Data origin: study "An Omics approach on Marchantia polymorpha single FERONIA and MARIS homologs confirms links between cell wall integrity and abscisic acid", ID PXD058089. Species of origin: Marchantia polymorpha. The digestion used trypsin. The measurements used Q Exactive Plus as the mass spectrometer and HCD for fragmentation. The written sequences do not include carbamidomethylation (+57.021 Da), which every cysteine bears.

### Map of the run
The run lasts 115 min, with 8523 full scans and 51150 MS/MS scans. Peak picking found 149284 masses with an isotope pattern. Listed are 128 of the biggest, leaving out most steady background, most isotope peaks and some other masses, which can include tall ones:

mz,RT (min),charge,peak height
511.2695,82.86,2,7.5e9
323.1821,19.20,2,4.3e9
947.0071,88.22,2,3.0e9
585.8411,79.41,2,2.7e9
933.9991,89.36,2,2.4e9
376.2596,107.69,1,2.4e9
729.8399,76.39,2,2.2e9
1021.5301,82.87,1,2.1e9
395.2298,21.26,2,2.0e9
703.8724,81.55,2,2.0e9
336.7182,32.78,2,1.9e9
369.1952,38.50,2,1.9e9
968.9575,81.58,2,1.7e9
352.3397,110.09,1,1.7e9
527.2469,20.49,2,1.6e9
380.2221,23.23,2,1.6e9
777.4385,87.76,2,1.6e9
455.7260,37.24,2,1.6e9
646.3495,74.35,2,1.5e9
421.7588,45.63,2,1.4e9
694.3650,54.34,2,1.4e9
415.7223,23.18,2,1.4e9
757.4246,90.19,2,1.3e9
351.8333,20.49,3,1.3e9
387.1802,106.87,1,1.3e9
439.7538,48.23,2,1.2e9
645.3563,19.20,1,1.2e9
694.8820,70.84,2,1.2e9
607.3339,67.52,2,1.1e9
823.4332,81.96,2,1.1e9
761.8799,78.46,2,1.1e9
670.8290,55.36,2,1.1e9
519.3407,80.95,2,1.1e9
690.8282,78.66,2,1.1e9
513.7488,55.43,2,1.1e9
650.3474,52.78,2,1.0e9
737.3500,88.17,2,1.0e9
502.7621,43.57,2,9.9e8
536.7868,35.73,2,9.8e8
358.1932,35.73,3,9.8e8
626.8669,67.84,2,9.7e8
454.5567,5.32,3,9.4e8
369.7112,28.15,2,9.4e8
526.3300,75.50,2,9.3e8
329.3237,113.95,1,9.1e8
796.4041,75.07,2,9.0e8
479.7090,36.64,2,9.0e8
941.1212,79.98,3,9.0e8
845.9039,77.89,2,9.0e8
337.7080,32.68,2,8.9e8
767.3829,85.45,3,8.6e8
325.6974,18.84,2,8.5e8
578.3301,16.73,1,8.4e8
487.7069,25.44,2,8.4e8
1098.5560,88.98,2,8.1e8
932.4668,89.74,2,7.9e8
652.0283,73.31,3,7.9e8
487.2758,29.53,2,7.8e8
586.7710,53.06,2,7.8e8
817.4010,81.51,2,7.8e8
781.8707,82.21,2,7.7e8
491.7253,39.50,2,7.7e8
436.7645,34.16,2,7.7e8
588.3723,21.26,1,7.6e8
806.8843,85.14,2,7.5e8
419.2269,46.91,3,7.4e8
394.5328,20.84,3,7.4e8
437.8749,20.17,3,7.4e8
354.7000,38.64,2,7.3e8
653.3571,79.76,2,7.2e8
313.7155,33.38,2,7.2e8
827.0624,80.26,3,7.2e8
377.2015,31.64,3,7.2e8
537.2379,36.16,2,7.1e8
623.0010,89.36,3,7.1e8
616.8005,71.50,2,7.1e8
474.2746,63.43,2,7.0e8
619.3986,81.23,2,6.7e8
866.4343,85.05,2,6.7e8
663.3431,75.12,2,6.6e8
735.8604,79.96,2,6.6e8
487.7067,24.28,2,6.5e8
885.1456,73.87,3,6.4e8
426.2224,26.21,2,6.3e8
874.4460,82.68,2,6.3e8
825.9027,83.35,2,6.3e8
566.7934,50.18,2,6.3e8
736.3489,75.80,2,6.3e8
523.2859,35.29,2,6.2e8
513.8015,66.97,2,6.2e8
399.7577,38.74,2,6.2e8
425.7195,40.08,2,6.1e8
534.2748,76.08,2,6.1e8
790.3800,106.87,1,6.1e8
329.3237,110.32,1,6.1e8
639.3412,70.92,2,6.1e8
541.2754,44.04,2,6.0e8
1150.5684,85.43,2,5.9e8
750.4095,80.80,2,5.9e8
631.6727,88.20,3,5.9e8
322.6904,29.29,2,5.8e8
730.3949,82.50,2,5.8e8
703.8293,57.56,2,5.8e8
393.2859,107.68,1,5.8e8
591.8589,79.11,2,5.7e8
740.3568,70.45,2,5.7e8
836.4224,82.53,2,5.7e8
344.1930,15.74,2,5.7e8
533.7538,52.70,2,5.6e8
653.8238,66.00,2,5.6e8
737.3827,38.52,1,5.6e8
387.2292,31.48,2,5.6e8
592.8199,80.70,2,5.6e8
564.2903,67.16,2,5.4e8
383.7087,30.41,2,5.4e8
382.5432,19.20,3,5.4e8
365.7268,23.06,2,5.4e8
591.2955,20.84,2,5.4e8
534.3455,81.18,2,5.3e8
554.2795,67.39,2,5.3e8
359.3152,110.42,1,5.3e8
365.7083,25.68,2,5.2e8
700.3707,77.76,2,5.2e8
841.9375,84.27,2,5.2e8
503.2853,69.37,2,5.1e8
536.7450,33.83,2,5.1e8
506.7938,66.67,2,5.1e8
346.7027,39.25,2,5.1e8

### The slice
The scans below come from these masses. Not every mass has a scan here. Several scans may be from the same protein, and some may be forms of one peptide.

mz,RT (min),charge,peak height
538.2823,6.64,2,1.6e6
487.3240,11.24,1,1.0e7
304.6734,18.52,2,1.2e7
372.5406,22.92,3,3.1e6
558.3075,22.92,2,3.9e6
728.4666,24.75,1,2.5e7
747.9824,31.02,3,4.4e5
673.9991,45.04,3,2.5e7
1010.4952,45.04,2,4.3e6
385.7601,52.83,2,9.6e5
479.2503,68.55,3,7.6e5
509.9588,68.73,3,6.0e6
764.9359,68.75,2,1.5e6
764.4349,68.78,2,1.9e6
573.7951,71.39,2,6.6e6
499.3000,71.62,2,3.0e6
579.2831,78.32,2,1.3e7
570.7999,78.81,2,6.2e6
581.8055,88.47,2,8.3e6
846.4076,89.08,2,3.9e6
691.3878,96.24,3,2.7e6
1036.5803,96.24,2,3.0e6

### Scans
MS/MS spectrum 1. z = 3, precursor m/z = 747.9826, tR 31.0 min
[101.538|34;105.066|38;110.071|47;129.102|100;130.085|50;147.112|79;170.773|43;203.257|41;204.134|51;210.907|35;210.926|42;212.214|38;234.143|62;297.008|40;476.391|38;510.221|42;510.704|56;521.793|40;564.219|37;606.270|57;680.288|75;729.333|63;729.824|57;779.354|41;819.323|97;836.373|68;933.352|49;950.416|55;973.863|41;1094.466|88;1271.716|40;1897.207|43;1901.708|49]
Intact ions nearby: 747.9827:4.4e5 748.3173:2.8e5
Proposed sequence: HSSYSGEANSQGSNGVETDGMK 0.90
Explained peaks: y1 (147.112); y6 (680.288); y7 (779.354); y8 (836.373); y9 (950.416); y11 (1094.466); b8 (819.323); b9 (933.352); b10²⁺ (510.704); y1-H2O (129.102); y1-NH3 (130.085); y10-H2O²⁺ (510.221); immonium H (110.071)

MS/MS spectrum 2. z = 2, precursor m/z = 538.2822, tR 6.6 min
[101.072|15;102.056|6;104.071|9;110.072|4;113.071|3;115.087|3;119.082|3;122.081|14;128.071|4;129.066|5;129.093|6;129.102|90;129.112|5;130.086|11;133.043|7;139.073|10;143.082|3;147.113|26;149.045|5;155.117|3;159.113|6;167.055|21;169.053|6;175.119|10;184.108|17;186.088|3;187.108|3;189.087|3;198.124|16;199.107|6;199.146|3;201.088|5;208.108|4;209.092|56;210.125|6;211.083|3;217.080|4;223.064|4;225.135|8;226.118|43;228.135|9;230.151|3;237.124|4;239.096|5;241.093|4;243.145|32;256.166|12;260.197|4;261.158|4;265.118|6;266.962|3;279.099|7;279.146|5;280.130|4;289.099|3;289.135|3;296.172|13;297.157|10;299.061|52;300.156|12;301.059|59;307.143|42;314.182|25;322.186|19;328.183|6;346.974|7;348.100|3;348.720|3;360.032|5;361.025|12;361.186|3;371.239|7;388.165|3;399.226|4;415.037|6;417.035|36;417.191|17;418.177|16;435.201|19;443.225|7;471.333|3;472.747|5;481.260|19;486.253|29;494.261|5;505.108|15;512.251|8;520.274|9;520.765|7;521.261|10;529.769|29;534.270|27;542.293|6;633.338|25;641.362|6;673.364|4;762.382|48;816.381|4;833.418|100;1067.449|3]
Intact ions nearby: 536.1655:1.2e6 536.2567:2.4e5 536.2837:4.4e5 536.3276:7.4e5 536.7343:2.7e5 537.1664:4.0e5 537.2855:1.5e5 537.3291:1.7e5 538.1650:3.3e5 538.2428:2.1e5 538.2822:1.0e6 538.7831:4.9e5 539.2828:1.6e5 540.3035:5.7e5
Proposed sequence: NKAEVVQCK 0.99
Explained peaks: y1 (147.113); y2 (307.143); y3 (435.201); y4 (534.270); y5 (633.338); y6 (762.382); y7 (833.418); y8²⁺ (481.260); b2 (243.145); b3 (314.182); b4 (443.225); b5 (542.293); b6 (641.362); y1-H2O (129.102); y1-NH3 (130.086); y2-H2O (289.135); y3-H2O (417.191); y3-NH3 (418.177); y8-NH3²⁺ (472.747); b2-H2O (225.135); b2-NH3 (226.118); b3-H2O (296.172); b3-NH3 (297.157); precursor-NH3²⁺ (529.769); internal AEV (300.156); internal VQC (388.165); internal AEVV (399.226); immonium Q (101.072); immonium E (102.056); immonium C(cam) (133.043)

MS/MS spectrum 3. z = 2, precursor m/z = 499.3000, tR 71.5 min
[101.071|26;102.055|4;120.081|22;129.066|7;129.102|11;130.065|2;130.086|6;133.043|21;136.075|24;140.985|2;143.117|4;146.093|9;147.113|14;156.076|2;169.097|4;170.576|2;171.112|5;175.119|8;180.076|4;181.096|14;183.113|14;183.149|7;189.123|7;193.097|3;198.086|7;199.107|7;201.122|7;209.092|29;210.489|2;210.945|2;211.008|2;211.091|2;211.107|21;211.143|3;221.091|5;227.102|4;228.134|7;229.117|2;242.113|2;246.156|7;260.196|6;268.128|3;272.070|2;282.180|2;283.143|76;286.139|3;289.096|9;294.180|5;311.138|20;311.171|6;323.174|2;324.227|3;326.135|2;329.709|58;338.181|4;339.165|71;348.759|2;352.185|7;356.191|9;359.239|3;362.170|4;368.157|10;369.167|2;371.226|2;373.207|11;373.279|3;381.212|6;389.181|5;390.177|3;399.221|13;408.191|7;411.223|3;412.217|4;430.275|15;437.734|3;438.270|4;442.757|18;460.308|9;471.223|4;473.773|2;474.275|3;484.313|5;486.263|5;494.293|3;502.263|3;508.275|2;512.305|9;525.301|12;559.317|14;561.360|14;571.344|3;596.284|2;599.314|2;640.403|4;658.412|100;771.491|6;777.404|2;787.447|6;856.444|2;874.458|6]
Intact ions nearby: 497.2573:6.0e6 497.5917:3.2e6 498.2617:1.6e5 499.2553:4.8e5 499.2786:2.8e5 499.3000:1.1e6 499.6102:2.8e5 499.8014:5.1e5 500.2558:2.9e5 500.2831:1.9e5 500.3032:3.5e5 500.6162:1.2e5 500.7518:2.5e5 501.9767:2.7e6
Proposed sequence: EPIPTSLLK 0.99
Explained peaks: y1 (147.113); y2 (260.196); y3 (373.279); y4 (460.308); y5 (561.360); y6 (658.412); y6²⁺ (329.709); y7 (771.491); b2 (227.102); y1-H2O (129.102); y1-NH3 (130.086); y6-H2O (640.403); b2-H2O (209.092); a1 (102.055); a2 (199.107); internal PTS-H2O (268.128); internal PTS (286.139); internal IPTS (399.221); internal PTSLL (512.305)

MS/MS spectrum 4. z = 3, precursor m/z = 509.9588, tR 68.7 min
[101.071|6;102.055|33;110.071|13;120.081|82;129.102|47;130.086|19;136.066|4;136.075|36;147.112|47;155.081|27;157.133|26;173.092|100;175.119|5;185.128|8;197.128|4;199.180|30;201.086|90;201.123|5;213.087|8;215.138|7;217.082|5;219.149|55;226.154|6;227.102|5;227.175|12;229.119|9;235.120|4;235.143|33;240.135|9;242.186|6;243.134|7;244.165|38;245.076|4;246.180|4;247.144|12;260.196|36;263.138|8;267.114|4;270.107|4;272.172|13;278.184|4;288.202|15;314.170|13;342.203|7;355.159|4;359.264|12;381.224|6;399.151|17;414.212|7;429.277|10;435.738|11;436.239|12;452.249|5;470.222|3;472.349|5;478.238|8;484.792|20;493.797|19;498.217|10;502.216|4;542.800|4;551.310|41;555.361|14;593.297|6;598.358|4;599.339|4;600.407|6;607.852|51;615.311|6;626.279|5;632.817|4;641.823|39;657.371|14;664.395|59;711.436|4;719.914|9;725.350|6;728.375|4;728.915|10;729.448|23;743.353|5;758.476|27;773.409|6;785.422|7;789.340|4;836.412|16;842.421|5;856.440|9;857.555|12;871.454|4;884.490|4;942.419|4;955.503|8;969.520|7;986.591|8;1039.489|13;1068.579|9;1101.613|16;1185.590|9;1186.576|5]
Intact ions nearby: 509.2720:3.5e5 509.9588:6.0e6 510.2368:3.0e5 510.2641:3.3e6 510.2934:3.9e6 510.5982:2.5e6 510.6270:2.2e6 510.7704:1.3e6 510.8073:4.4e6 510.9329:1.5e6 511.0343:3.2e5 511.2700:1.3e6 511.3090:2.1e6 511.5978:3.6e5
Proposed sequence: AELLDEKEQIVLK 0.99
Explained peaks: y1 (147.112); y2 (260.196); y3 (359.264); y4 (472.349); y5 (600.407); y6 (729.448); y7²⁺ (429.277); y8 (986.591); y8²⁺ (493.797); y9 (1101.613); y9²⁺ (551.310); y10²⁺ (607.852); y11²⁺ (664.395); y12²⁺ (728.915); b2 (201.086); b3 (314.170); y1-H2O (129.102); y1-NH3 (130.086); y2-H2O (242.186); y6-H2O (711.436); y8-H2O²⁺ (484.792); y9-NH3²⁺ (542.800); y10-NH3²⁺ (599.339); y12-H2O²⁺ (719.914); b9-NH3 (1039.489); a2 (173.092); internal LL-CO (199.180); internal LD-CO (201.123); internal EL-CO (215.138); internal DE-CO (217.082); internal LL (227.175); internal LD (229.119); internal EL (243.134); internal DE (245.076); internal LLD (342.203); internal DEKE (502.216); immonium Q (101.071); immonium E (102.055)

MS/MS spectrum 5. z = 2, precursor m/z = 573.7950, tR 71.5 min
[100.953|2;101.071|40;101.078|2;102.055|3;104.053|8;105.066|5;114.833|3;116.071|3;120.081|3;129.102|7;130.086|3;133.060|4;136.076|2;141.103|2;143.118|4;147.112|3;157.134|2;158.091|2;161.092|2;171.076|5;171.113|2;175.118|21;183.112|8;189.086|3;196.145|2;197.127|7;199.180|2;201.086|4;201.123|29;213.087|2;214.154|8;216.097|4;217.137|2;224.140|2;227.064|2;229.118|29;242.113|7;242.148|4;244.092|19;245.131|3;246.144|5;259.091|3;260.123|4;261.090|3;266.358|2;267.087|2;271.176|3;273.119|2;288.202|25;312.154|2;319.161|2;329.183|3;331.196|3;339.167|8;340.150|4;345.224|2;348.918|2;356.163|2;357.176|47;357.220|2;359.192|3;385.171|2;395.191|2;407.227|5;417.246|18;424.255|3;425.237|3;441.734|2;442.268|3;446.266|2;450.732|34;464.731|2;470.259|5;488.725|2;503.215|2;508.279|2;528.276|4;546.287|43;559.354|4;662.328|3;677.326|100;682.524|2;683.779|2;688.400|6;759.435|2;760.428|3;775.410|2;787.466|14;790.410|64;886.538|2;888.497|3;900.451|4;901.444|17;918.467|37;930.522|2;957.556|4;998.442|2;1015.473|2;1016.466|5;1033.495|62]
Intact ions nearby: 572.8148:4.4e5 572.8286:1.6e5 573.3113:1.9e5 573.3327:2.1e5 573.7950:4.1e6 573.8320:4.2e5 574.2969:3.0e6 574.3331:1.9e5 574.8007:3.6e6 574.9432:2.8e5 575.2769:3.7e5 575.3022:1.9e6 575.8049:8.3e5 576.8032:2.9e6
Proposed sequence: IDQLMEELR 0.99
Explained peaks: y1 (175.118); y2 (288.202); y3 (417.246); y4 (546.287); y5 (677.326); y5²⁺ (339.167); y6 (790.410); y7 (918.467); y8 (1033.495); b2 (229.118); b3 (357.176); b4 (470.259); y1-NH3 (158.091); y2-NH3 (271.176); y4-H2O (528.276); y7-H2O (900.451); y7-NH3 (901.444); y7-H2O²⁺ (450.732); y8-NH3 (1016.466); b3-NH3 (340.150); a2 (201.123); a3 (329.183); a4 (442.268); internal QL-CO (214.154); internal DQ-CO (216.097); internal LM-CO (217.137); internal QL (242.148); internal DQ (244.092); internal LM (245.131); internal EE (259.091); internal ME (261.090); internal LMEE (503.215); immonium Q (101.071); immonium E (102.055); immonium M (104.053)

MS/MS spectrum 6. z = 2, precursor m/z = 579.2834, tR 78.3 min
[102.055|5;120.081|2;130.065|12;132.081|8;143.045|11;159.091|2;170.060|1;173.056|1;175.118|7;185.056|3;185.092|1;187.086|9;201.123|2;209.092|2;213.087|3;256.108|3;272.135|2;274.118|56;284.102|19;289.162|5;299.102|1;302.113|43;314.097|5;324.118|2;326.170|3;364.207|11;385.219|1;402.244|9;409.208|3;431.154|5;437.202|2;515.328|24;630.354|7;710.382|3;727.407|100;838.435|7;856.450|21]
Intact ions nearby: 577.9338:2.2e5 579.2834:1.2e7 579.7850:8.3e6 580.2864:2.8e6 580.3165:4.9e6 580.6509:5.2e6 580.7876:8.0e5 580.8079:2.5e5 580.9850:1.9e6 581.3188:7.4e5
Proposed sequence: DWEPDILNR 0.99
Explained peaks: y1 (175.118); y2 (289.162); y3 (402.244); y4 (515.328); y5 (630.354); y6 (727.407); y6²⁺ (364.207); y7 (856.450); b2 (302.113); b3 (431.154); y2-NH3 (272.135); y3-NH3 (385.219); y6-NH3 (710.382); y7-H2O (838.435); b2-H2O (284.102); a2 (274.118); internal PD-CO (185.092); internal PD (213.087); internal PDI (326.170); immonium E (102.055); immonium W (159.091)

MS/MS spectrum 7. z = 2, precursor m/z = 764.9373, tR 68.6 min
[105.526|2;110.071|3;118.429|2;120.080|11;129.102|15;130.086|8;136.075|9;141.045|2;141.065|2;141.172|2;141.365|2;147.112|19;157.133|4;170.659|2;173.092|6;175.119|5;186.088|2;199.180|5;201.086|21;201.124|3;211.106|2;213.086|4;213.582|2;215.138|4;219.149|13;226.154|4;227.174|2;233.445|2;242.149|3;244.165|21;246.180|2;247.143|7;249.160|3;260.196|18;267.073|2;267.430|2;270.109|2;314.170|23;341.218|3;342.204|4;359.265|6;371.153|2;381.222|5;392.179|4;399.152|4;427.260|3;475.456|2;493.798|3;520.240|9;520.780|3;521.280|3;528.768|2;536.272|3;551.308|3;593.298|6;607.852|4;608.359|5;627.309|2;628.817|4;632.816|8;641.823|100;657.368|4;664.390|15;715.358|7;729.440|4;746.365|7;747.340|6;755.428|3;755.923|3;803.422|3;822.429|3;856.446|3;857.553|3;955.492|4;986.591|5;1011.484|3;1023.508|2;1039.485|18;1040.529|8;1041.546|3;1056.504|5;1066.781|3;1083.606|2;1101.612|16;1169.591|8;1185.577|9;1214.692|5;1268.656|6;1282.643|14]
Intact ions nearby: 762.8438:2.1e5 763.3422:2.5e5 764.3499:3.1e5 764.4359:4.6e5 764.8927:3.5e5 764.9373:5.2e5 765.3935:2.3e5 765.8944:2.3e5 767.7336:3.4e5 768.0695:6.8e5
Proposed sequence: AELLDEKEQIVLK with an M+1 precursor 0.99
Explained peaks: y1 (147.112); y2 (260.196); y3 (359.265); y6 (729.440); y7 (857.553); y8 (986.591); y8²⁺ (493.798); y9 (1101.612); y9²⁺ (551.308); y10 (1214.692); y10²⁺ (607.852); y11²⁺ (664.390); b2 (201.086); b3 (314.170); b4 (427.260); b9 (1056.504); b9²⁺ (528.768); b10 (1169.591); b11 (1268.656); y1-H2O (129.102); y1-NH3 (130.086); y9-H2O (1083.606); b9-NH3 (1039.485); a2 (173.092); precursor-H2O²⁺ (755.428); precursor-NH3²⁺ (755.923); internal QIV (341.218); internal LLD (342.204); y10²⁺ M+1 (608.359)

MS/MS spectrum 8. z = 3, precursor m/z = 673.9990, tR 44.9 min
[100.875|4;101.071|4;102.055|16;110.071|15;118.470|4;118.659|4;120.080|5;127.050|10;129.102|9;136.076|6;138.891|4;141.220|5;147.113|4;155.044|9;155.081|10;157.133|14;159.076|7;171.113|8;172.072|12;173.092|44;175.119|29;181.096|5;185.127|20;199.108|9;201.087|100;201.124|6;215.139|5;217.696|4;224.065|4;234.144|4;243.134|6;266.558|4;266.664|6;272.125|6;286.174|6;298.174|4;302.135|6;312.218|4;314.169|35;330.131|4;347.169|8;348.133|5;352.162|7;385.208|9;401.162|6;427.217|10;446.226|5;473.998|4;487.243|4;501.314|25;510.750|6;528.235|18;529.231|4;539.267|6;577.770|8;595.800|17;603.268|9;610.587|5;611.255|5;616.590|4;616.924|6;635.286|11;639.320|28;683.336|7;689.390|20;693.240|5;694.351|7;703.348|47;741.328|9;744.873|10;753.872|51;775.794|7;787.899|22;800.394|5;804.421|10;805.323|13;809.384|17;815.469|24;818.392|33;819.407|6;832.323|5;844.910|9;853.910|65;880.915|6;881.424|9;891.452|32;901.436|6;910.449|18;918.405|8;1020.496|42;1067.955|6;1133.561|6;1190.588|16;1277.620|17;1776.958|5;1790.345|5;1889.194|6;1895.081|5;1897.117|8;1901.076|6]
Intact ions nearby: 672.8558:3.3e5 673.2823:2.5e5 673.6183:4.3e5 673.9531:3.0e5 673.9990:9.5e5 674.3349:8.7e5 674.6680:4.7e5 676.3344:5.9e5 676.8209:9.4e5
Proposed sequence: AEIAETGASGLESDSTPTKR 0.99
Explained peaks: y1 (175.119); y4 (501.314); y6 (689.390); y7 (804.421); y8 (891.452); y8²⁺ (446.226); y9 (1020.496); y9²⁺ (510.750); y10 (1133.561); y11 (1190.588); y11²⁺ (595.800); y12 (1277.620); y12²⁺ (639.320); y14²⁺ (703.348); y15²⁺ (753.872); y16²⁺ (818.392); y17²⁺ (853.910); y18²⁺ (910.449); b2 (201.087); b3 (314.169); b4 (385.208); y14-H2O²⁺ (694.351); y15-H2O²⁺ (744.873); y16-H2O²⁺ (809.384); y17-H2O²⁺ (844.910); y18-H2O²⁺ (901.436); a2 (173.092); a3 (286.174); internal IA-CO (157.133); internal TG (159.076); internal GL (171.113); internal TP-H2O (181.096); internal IA (185.127); internal TP (199.108); internal EI-CO (215.139); internal EI (243.134); internal AET (302.135); immonium E (102.055)

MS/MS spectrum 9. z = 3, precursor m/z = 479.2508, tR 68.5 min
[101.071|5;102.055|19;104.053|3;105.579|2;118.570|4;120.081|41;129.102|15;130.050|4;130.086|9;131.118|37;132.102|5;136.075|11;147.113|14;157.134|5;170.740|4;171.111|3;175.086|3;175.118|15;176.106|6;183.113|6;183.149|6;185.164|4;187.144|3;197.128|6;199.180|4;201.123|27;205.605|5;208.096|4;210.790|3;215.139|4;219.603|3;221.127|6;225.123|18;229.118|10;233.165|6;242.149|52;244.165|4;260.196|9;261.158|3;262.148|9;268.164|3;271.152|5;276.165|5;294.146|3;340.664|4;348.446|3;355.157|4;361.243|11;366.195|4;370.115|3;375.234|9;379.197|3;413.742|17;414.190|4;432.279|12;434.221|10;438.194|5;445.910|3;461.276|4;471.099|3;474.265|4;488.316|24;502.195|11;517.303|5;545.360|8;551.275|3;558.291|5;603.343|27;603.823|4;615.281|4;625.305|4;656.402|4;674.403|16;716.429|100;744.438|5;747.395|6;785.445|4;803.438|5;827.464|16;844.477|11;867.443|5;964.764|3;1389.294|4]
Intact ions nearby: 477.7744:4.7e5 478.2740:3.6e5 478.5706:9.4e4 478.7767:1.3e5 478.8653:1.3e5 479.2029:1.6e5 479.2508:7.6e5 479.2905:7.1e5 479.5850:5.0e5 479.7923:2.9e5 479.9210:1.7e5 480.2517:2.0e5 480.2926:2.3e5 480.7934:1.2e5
Proposed sequence: EKDM[+15.9949]LEELATLK 0.99
Explained peaks: y1 (147.113); y2 (260.196); y3 (361.243); y4 (432.279); y5 (545.360); y6 (674.403); y7 (803.438); y1-H2O (129.102); y1-NH3 (130.086); y6-H2O (656.402); y7-H2O (785.445); b3-H2O (355.157); b4-H2O (502.195); b5-H2O (615.281); a1 (102.055); immonium M (104.053)

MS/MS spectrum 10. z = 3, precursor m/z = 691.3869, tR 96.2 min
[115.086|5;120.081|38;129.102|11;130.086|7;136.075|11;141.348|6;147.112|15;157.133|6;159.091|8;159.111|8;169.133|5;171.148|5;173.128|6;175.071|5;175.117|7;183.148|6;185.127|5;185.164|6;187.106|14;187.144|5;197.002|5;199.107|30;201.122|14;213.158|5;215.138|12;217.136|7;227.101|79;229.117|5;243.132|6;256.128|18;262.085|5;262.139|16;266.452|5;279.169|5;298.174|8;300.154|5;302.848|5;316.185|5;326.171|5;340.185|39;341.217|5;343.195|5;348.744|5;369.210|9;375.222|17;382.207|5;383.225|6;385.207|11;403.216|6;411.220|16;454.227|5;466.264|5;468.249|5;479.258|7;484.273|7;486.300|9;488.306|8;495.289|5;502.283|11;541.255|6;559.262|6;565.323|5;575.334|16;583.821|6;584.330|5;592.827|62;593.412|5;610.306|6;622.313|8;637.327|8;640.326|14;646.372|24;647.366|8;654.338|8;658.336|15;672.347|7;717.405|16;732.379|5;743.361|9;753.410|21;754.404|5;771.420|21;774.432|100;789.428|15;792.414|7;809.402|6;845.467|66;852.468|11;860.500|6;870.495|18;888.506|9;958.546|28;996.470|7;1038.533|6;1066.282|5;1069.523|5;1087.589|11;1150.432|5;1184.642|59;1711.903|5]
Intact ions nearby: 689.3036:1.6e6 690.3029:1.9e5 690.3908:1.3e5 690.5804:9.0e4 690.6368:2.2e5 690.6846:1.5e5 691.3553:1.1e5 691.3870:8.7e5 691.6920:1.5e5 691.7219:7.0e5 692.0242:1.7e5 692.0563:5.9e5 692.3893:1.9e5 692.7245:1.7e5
Proposed sequence: VSSISTTLVPELAGAASILDK 0.99
Explained peaks: y1 (147.112); y2 (262.139); y3 (375.222); y4 (488.306); y5 (575.334); y6 (646.372); y7 (717.405); y8 (774.432); y9 (845.467); y10 (958.546); y11 (1087.589); y12 (1184.642); y12²⁺ (592.827); b2 (187.106); b8 (789.428); b9 (888.506); y1-H2O (129.102); y1-NH3 (130.086); y5-H2O²⁺ (279.169); y12-H2O²⁺ (583.821); b3-H2O (256.128); b4-H2O (369.210); b7-H2O (658.336); b8-H2O (771.420); b9-H2O (870.495); a2 (159.111); a9 (860.500); internal LA-CO (157.133); internal SI-CO (173.128); internal SS (175.071); internal LA (185.127); internal LV-CO (185.164); internal TL-CO (187.144); internal PE-CO (199.107); internal SI (201.122); internal LV (213.158); internal TL (215.138); internal PE (227.101); internal LD (229.117); internal EL (243.132); internal TTL-H2O (298.174); internal TTL (316.185); internal VPE (326.171); internal PEL (340.185); internal AASI (343.195); internal ISTT (403.216); internal PELA (411.220)

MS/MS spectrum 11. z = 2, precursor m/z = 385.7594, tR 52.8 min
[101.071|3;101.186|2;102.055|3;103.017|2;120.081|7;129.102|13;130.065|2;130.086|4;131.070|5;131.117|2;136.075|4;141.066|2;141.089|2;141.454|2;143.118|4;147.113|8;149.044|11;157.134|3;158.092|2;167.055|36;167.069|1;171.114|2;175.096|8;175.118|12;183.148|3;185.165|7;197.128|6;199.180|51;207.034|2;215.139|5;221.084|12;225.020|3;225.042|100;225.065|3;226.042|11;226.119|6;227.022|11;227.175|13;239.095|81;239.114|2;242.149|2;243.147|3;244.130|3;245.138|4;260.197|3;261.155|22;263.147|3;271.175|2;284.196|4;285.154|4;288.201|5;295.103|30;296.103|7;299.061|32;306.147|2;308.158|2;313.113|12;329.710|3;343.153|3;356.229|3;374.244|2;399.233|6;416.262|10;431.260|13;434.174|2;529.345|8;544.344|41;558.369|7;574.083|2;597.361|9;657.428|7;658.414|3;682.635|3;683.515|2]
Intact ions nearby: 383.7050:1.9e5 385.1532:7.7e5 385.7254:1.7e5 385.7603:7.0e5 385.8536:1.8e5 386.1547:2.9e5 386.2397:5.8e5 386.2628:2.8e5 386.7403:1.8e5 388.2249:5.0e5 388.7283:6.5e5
Proposed sequence: IILGINK 0.99
Explained peaks: y1 (147.113); y2 (261.155); y3 (374.244); y4 (431.260); y5 (544.344); y6 (657.428); b2 (227.175); y1-H2O (129.102); y1-NH3 (130.086); y2-H2O (243.147); y2-NH3 (244.130); y3-H2O (356.229); a2 (199.180); internal ILG (284.196); internal GIN (285.154)

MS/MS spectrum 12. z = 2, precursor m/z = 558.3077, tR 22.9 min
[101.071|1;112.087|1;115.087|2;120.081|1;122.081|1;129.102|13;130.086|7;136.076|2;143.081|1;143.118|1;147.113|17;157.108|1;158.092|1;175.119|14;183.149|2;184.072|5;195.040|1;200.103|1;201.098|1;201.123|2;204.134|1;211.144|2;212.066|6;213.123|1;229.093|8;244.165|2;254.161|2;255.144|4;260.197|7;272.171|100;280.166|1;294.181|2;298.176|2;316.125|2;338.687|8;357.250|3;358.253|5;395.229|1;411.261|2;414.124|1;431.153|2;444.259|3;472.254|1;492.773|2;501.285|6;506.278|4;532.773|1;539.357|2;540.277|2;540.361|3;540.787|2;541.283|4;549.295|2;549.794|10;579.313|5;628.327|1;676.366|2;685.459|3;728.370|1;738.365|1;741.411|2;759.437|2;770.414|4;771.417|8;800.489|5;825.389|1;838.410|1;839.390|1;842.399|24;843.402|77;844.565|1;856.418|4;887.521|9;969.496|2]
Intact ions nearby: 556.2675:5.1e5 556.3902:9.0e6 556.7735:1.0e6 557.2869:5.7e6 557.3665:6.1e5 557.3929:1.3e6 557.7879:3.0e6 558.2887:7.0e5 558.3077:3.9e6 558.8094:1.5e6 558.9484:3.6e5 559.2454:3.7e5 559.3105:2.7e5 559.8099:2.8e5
Proposed sequence: NNSDKPSLLK 0.99
Explained peaks: y1 (147.113); y2 (260.197); y6 (685.459); y7 (800.489); y8 (887.521); y8²⁺ (444.259); y9²⁺ (501.285); b2 (229.093); b3 (316.125); b4 (431.153); b8 (856.418); b9 (969.496); y1-H2O (129.102); y1-NH3 (130.086); y5-H2O (539.357); y9-NH3²⁺ (492.773); b2-NH3 (212.066); b4-NH3 (414.124); b8-H2O (838.410); b8-NH3 (839.390); a2 (201.098); precursor-H2O²⁺ (549.295); precursor-NH3²⁺ (549.794); internal PSL-H2O (280.166); internal PSL (298.176); internal PSLL (411.261)

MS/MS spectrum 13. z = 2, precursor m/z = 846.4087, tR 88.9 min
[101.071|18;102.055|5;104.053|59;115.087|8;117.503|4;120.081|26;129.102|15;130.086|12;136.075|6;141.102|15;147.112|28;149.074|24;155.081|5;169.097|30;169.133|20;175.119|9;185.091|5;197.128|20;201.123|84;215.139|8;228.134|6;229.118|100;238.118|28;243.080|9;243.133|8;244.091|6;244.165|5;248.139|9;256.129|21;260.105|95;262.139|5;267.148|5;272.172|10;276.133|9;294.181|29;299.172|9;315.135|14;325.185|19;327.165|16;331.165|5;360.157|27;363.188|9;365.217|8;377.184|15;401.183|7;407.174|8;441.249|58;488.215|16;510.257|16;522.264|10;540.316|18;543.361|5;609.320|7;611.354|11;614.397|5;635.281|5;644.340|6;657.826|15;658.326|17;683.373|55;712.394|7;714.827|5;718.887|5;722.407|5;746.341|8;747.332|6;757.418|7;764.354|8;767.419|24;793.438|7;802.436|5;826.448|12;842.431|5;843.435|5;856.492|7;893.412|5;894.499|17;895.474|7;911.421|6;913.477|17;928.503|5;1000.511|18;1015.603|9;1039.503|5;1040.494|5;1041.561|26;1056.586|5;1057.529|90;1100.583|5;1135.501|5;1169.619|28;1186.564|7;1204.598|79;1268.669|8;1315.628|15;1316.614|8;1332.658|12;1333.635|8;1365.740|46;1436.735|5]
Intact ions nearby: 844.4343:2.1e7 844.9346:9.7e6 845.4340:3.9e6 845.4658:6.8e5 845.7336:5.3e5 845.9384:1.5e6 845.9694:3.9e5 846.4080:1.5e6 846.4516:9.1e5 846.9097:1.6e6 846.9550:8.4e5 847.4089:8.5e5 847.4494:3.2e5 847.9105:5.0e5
Proposed sequence: DIMQFGSSNTAVFFK 0.99
Explained peaks: y1 (147.112); y2 (294.181); y3 (441.249); y4 (540.316); y5 (611.354); y6 (712.394); y7 (826.448); y8 (913.477); y9 (1000.511); y10 (1057.529); y11 (1204.598); y12 (1332.658); b2 (229.118); b3 (360.157); b4 (488.215); b5 (635.281); y1-H2O (129.102); y1-NH3 (130.086); y8-H2O (895.474); y10-NH3 (1040.494); y12-NH3 (1315.628); y12-H2O²⁺ (657.826); a2 (201.123); internal QF-CO (248.139); internal MQ (260.105); internal QF (276.133); internal MQF (407.174); immonium Q (101.071); immonium M (104.053); immonium F (120.081); y12-H2O²⁺ M+1 (658.326)
Apparently also in the isolation window: ASPAPVQFTALVFTDK (2+), giving b3 (256.129); y2 (262.139); b4 (327.165); y3 (363.188); y4 (510.257); y5 (609.320); y6 (722.407); y7 (793.438); y9 (1041.561); y10 (1169.619); y12 (1365.740)

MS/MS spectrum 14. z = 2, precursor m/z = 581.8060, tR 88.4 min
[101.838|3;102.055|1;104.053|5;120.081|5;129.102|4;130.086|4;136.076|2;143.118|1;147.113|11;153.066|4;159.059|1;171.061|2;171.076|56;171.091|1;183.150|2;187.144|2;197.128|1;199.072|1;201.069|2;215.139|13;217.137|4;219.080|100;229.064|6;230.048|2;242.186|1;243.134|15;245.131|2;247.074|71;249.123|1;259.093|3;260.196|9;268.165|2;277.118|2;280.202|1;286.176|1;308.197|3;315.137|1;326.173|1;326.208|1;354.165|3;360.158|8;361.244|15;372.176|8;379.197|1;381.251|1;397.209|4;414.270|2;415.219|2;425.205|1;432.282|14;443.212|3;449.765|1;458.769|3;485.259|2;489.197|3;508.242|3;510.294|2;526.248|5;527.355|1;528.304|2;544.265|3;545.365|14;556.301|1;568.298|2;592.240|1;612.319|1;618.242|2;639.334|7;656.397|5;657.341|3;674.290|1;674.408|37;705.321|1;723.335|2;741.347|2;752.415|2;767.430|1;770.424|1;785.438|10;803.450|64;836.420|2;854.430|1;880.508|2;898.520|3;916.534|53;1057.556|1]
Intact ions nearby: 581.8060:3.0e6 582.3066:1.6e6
Relative to scan 9, this peptide measures about 273.13 Da lighter. Recurring here: that scan's y1, y2, y3, y4, y5, y6 and y7.
Proposed sequence: DMLEELATLK 0.99
Explained peaks: y1 (147.113); y2 (260.196); y3 (361.244); y4 (432.282); y5 (545.365); y6 (674.408); y7 (803.450); y8 (916.534); y8²⁺ (458.769); b2 (247.074); b3 (360.158); b4 (489.197); b5 (618.242); y1-H2O (129.102); y1-NH3 (130.086); y2-H2O (242.186); y4-H2O (414.270); y5-H2O (527.355); y6-H2O (656.397); y7-H2O (785.438); y8-H2O (898.520); y8-H2O²⁺ (449.765); b2-H2O (229.064); a2 (219.080); internal TL-CO (187.144); internal TL-H2O (197.128); internal TL (215.139); internal ML-CO (217.137); internal LE (243.134); internal ML (245.131); internal EE (259.093); internal LAT-H2O (268.165); internal LAT (286.176); internal LEE-H2O (354.165); internal LEE (372.176); internal ELAT (415.219); internal EELA (443.212); internal LEEL (485.259); immonium E (102.055); immonium M (104.053)

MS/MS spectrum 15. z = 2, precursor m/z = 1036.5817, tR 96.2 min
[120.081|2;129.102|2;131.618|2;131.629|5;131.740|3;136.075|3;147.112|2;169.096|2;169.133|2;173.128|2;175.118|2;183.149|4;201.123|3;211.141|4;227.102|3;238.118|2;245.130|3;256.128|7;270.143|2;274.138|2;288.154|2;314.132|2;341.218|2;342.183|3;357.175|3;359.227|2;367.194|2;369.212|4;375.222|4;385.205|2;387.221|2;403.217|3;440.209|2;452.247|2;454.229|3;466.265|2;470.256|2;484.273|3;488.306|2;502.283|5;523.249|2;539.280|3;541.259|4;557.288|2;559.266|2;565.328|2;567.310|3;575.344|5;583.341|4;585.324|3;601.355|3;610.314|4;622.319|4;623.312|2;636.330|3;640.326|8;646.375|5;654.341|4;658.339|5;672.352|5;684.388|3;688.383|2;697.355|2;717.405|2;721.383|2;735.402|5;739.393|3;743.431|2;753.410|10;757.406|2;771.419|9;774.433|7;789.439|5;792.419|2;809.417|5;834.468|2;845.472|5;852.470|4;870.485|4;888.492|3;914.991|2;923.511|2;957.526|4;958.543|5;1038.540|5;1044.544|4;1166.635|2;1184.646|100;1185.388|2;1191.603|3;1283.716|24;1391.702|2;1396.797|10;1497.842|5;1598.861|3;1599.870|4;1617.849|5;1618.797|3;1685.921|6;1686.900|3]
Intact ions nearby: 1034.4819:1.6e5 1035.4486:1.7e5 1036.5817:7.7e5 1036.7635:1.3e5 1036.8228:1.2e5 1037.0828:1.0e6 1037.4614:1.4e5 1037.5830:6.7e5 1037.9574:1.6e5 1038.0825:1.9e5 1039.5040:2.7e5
Same neutral mass as scan 10, at another charge and at about the same time. The peaks in common include scan 10's y4, y5, y6, y7, y8, y9, y10 and y12.
Proposed sequence: VSSISTTLVPELAGAASILDK 0.99
Explained peaks: y1 (147.112); y3 (375.222); y4 (488.306); y5 (575.344); y6 (646.375); y7 (717.405); y8 (774.433); y9 (845.472); y10 (958.543); y12 (1184.646); y13 (1283.716); y14 (1396.797); y17 (1685.921); b3 (274.138); b4 (387.221); b8 (789.439); b9 (888.492); y1-H2O (129.102); y8-NH3 (757.406); y12-H2O (1166.635); y17-H2O²⁺ (834.468); b2-H2O (169.096); b3-H2O (256.128); b4-H2O (369.212); b6-H2O (557.288); b7-H2O (658.339); b8-H2O (771.419); b9-H2O (870.485); a4 (359.227); internal SI-CO (173.128); internal SI (201.123); internal PE (227.102); internal SSI-H2O (270.143); internal SSI (288.154); internal ISTT (403.217); internal PELAGA (539.280)

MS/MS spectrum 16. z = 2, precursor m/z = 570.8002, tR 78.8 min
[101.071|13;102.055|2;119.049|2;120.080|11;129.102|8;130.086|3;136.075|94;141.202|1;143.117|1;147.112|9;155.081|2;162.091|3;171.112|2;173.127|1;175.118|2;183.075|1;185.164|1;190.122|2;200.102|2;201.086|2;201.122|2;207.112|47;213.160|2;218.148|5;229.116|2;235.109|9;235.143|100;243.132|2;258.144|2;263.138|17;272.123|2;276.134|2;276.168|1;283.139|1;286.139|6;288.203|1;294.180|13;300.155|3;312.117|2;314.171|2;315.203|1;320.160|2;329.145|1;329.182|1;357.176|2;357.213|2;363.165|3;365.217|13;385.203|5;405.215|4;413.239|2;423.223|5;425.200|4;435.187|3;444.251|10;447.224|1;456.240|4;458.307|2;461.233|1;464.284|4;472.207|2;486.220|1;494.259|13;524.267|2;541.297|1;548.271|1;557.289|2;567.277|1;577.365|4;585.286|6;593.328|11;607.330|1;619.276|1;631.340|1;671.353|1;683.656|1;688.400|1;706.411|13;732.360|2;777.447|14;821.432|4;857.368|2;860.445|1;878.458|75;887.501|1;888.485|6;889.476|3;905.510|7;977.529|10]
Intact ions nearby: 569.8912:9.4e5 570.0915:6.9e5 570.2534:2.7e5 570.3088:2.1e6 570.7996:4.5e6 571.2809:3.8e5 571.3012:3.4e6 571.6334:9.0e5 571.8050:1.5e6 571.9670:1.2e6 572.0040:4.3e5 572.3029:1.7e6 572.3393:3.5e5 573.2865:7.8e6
Proposed sequence: YVGDIVAEFK 0.99
Explained peaks: y1 (147.112); y2 (294.180); y3 (423.223); y4 (494.259); y5 (593.328); y6 (706.411); y7 (821.432); y8 (878.458); y9 (977.529); b2 (263.138); b3 (320.160); b4 (435.187); b5 (548.271); y1-H2O (129.102); y1-NH3 (130.086); y2-H2O (276.168); y3-H2O (405.215); y6-H2O (688.400); y8-H2O (860.445); a2 (235.143); internal VA-CO (143.117); internal VA (171.112); internal AE-H2O (183.075); internal IV-CO (185.164); internal AE (201.086); internal DI-CO (201.122); internal IV (213.160); internal DI (229.116); internal VGD (272.123); internal GDI (286.139); internal VAE (300.155); internal IVAE (413.239); internal VAEF (447.224); immonium E (102.055); immonium F (120.080); immonium Y (136.075)
Apparently also in the isolation window: SFQAELVFAK (2+), giving y2 (218.148); b2 (235.109); b3 (363.165); y3 (365.217); y4 (464.284); y5 (577.365); y7 (777.447); y8 (905.510)

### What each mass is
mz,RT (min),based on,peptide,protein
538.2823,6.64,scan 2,NKAEVVQCK,Kinesin-like calmodulin-binding protein (A0A176WSK4)
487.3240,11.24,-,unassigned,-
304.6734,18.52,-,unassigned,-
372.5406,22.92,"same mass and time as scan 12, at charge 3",NNSDKPSLLK,Kinesin-like calmodulin-binding protein (A0A176WSK4)
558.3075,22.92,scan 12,NNSDKPSLLK,Kinesin-like calmodulin-binding protein (A0A176WSK4)
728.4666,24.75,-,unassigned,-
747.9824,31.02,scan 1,HSSYSGEANSQGSNGVETDGMK,Kinesin-like calmodulin-binding protein (A0A176WSK4)
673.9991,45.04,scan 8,AEIAETGASGLESDSTPTKR,Kinesin-like calmodulin-binding protein (A0A176WSK4)
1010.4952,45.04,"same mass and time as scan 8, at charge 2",AEIAETGASGLESDSTPTKR,Kinesin-like calmodulin-binding protein (A0A176WSK4)
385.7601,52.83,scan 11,IILGINK,Kinesin-like calmodulin-binding protein (A0A176WSK4)
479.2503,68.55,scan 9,EKDM[+15.9949]LEELATLK,Kinesin-like calmodulin-binding protein (A0A176WSK4)
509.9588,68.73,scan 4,AELLDEKEQIVLK,Kinesin-like calmodulin-binding protein (A0A176WSK4)
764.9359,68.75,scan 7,AELLDEKEQIVLK with an M+1 precursor,Kinesin-like calmodulin-binding protein (A0A176WSK4)
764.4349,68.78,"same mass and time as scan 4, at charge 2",AELLDEKEQIVLK,Kinesin-like calmodulin-binding protein (A0A176WSK4)
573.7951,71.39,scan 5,IDQLMEELR,Kinesin-like calmodulin-binding protein (A0A176WSK4)
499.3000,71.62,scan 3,EPIPTSLLK,Kinesin-like calmodulin-binding protein (A0A176WSK4)
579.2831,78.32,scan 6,DWEPDILNR,Kinesin-like calmodulin-binding protein (A0A176WSK4)
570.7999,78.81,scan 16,YVGDIVAEFK,Kinesin-like calmodulin-binding protein (A0A176WSK4)
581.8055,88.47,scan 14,DMLEELATLK,Kinesin-like calmodulin-binding protein (A0A176WSK4)
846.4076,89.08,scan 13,DIMQFGSSNTAVFFK,Kinesin-like calmodulin-binding protein (A0A176WSK4)
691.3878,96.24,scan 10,VSSISTTLVPELAGAASILDK,Kinesin-like calmodulin-binding protein (A0A176WSK4)
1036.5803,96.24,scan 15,VSSISTTLVPELAGAASILDK,Kinesin-like calmodulin-binding protein (A0A176WSK4)

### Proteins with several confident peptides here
- Scans 1, 2, 3, 4, 5, 6, 7, 8, 9, 10, 11, 12, 13, 14, 15 and 16: 14 peptides of Kinesin-like calmodulin-binding protein (AXG93_4225s1170, A0A176WSK4). These scans cover residues 182-203, 212-232, 279-287, 354-363, 511-520, 526-534, 622-630, 677-683, 704-718, 802-810, 816-827, 838-850 and 866-885 of its 1457 residues.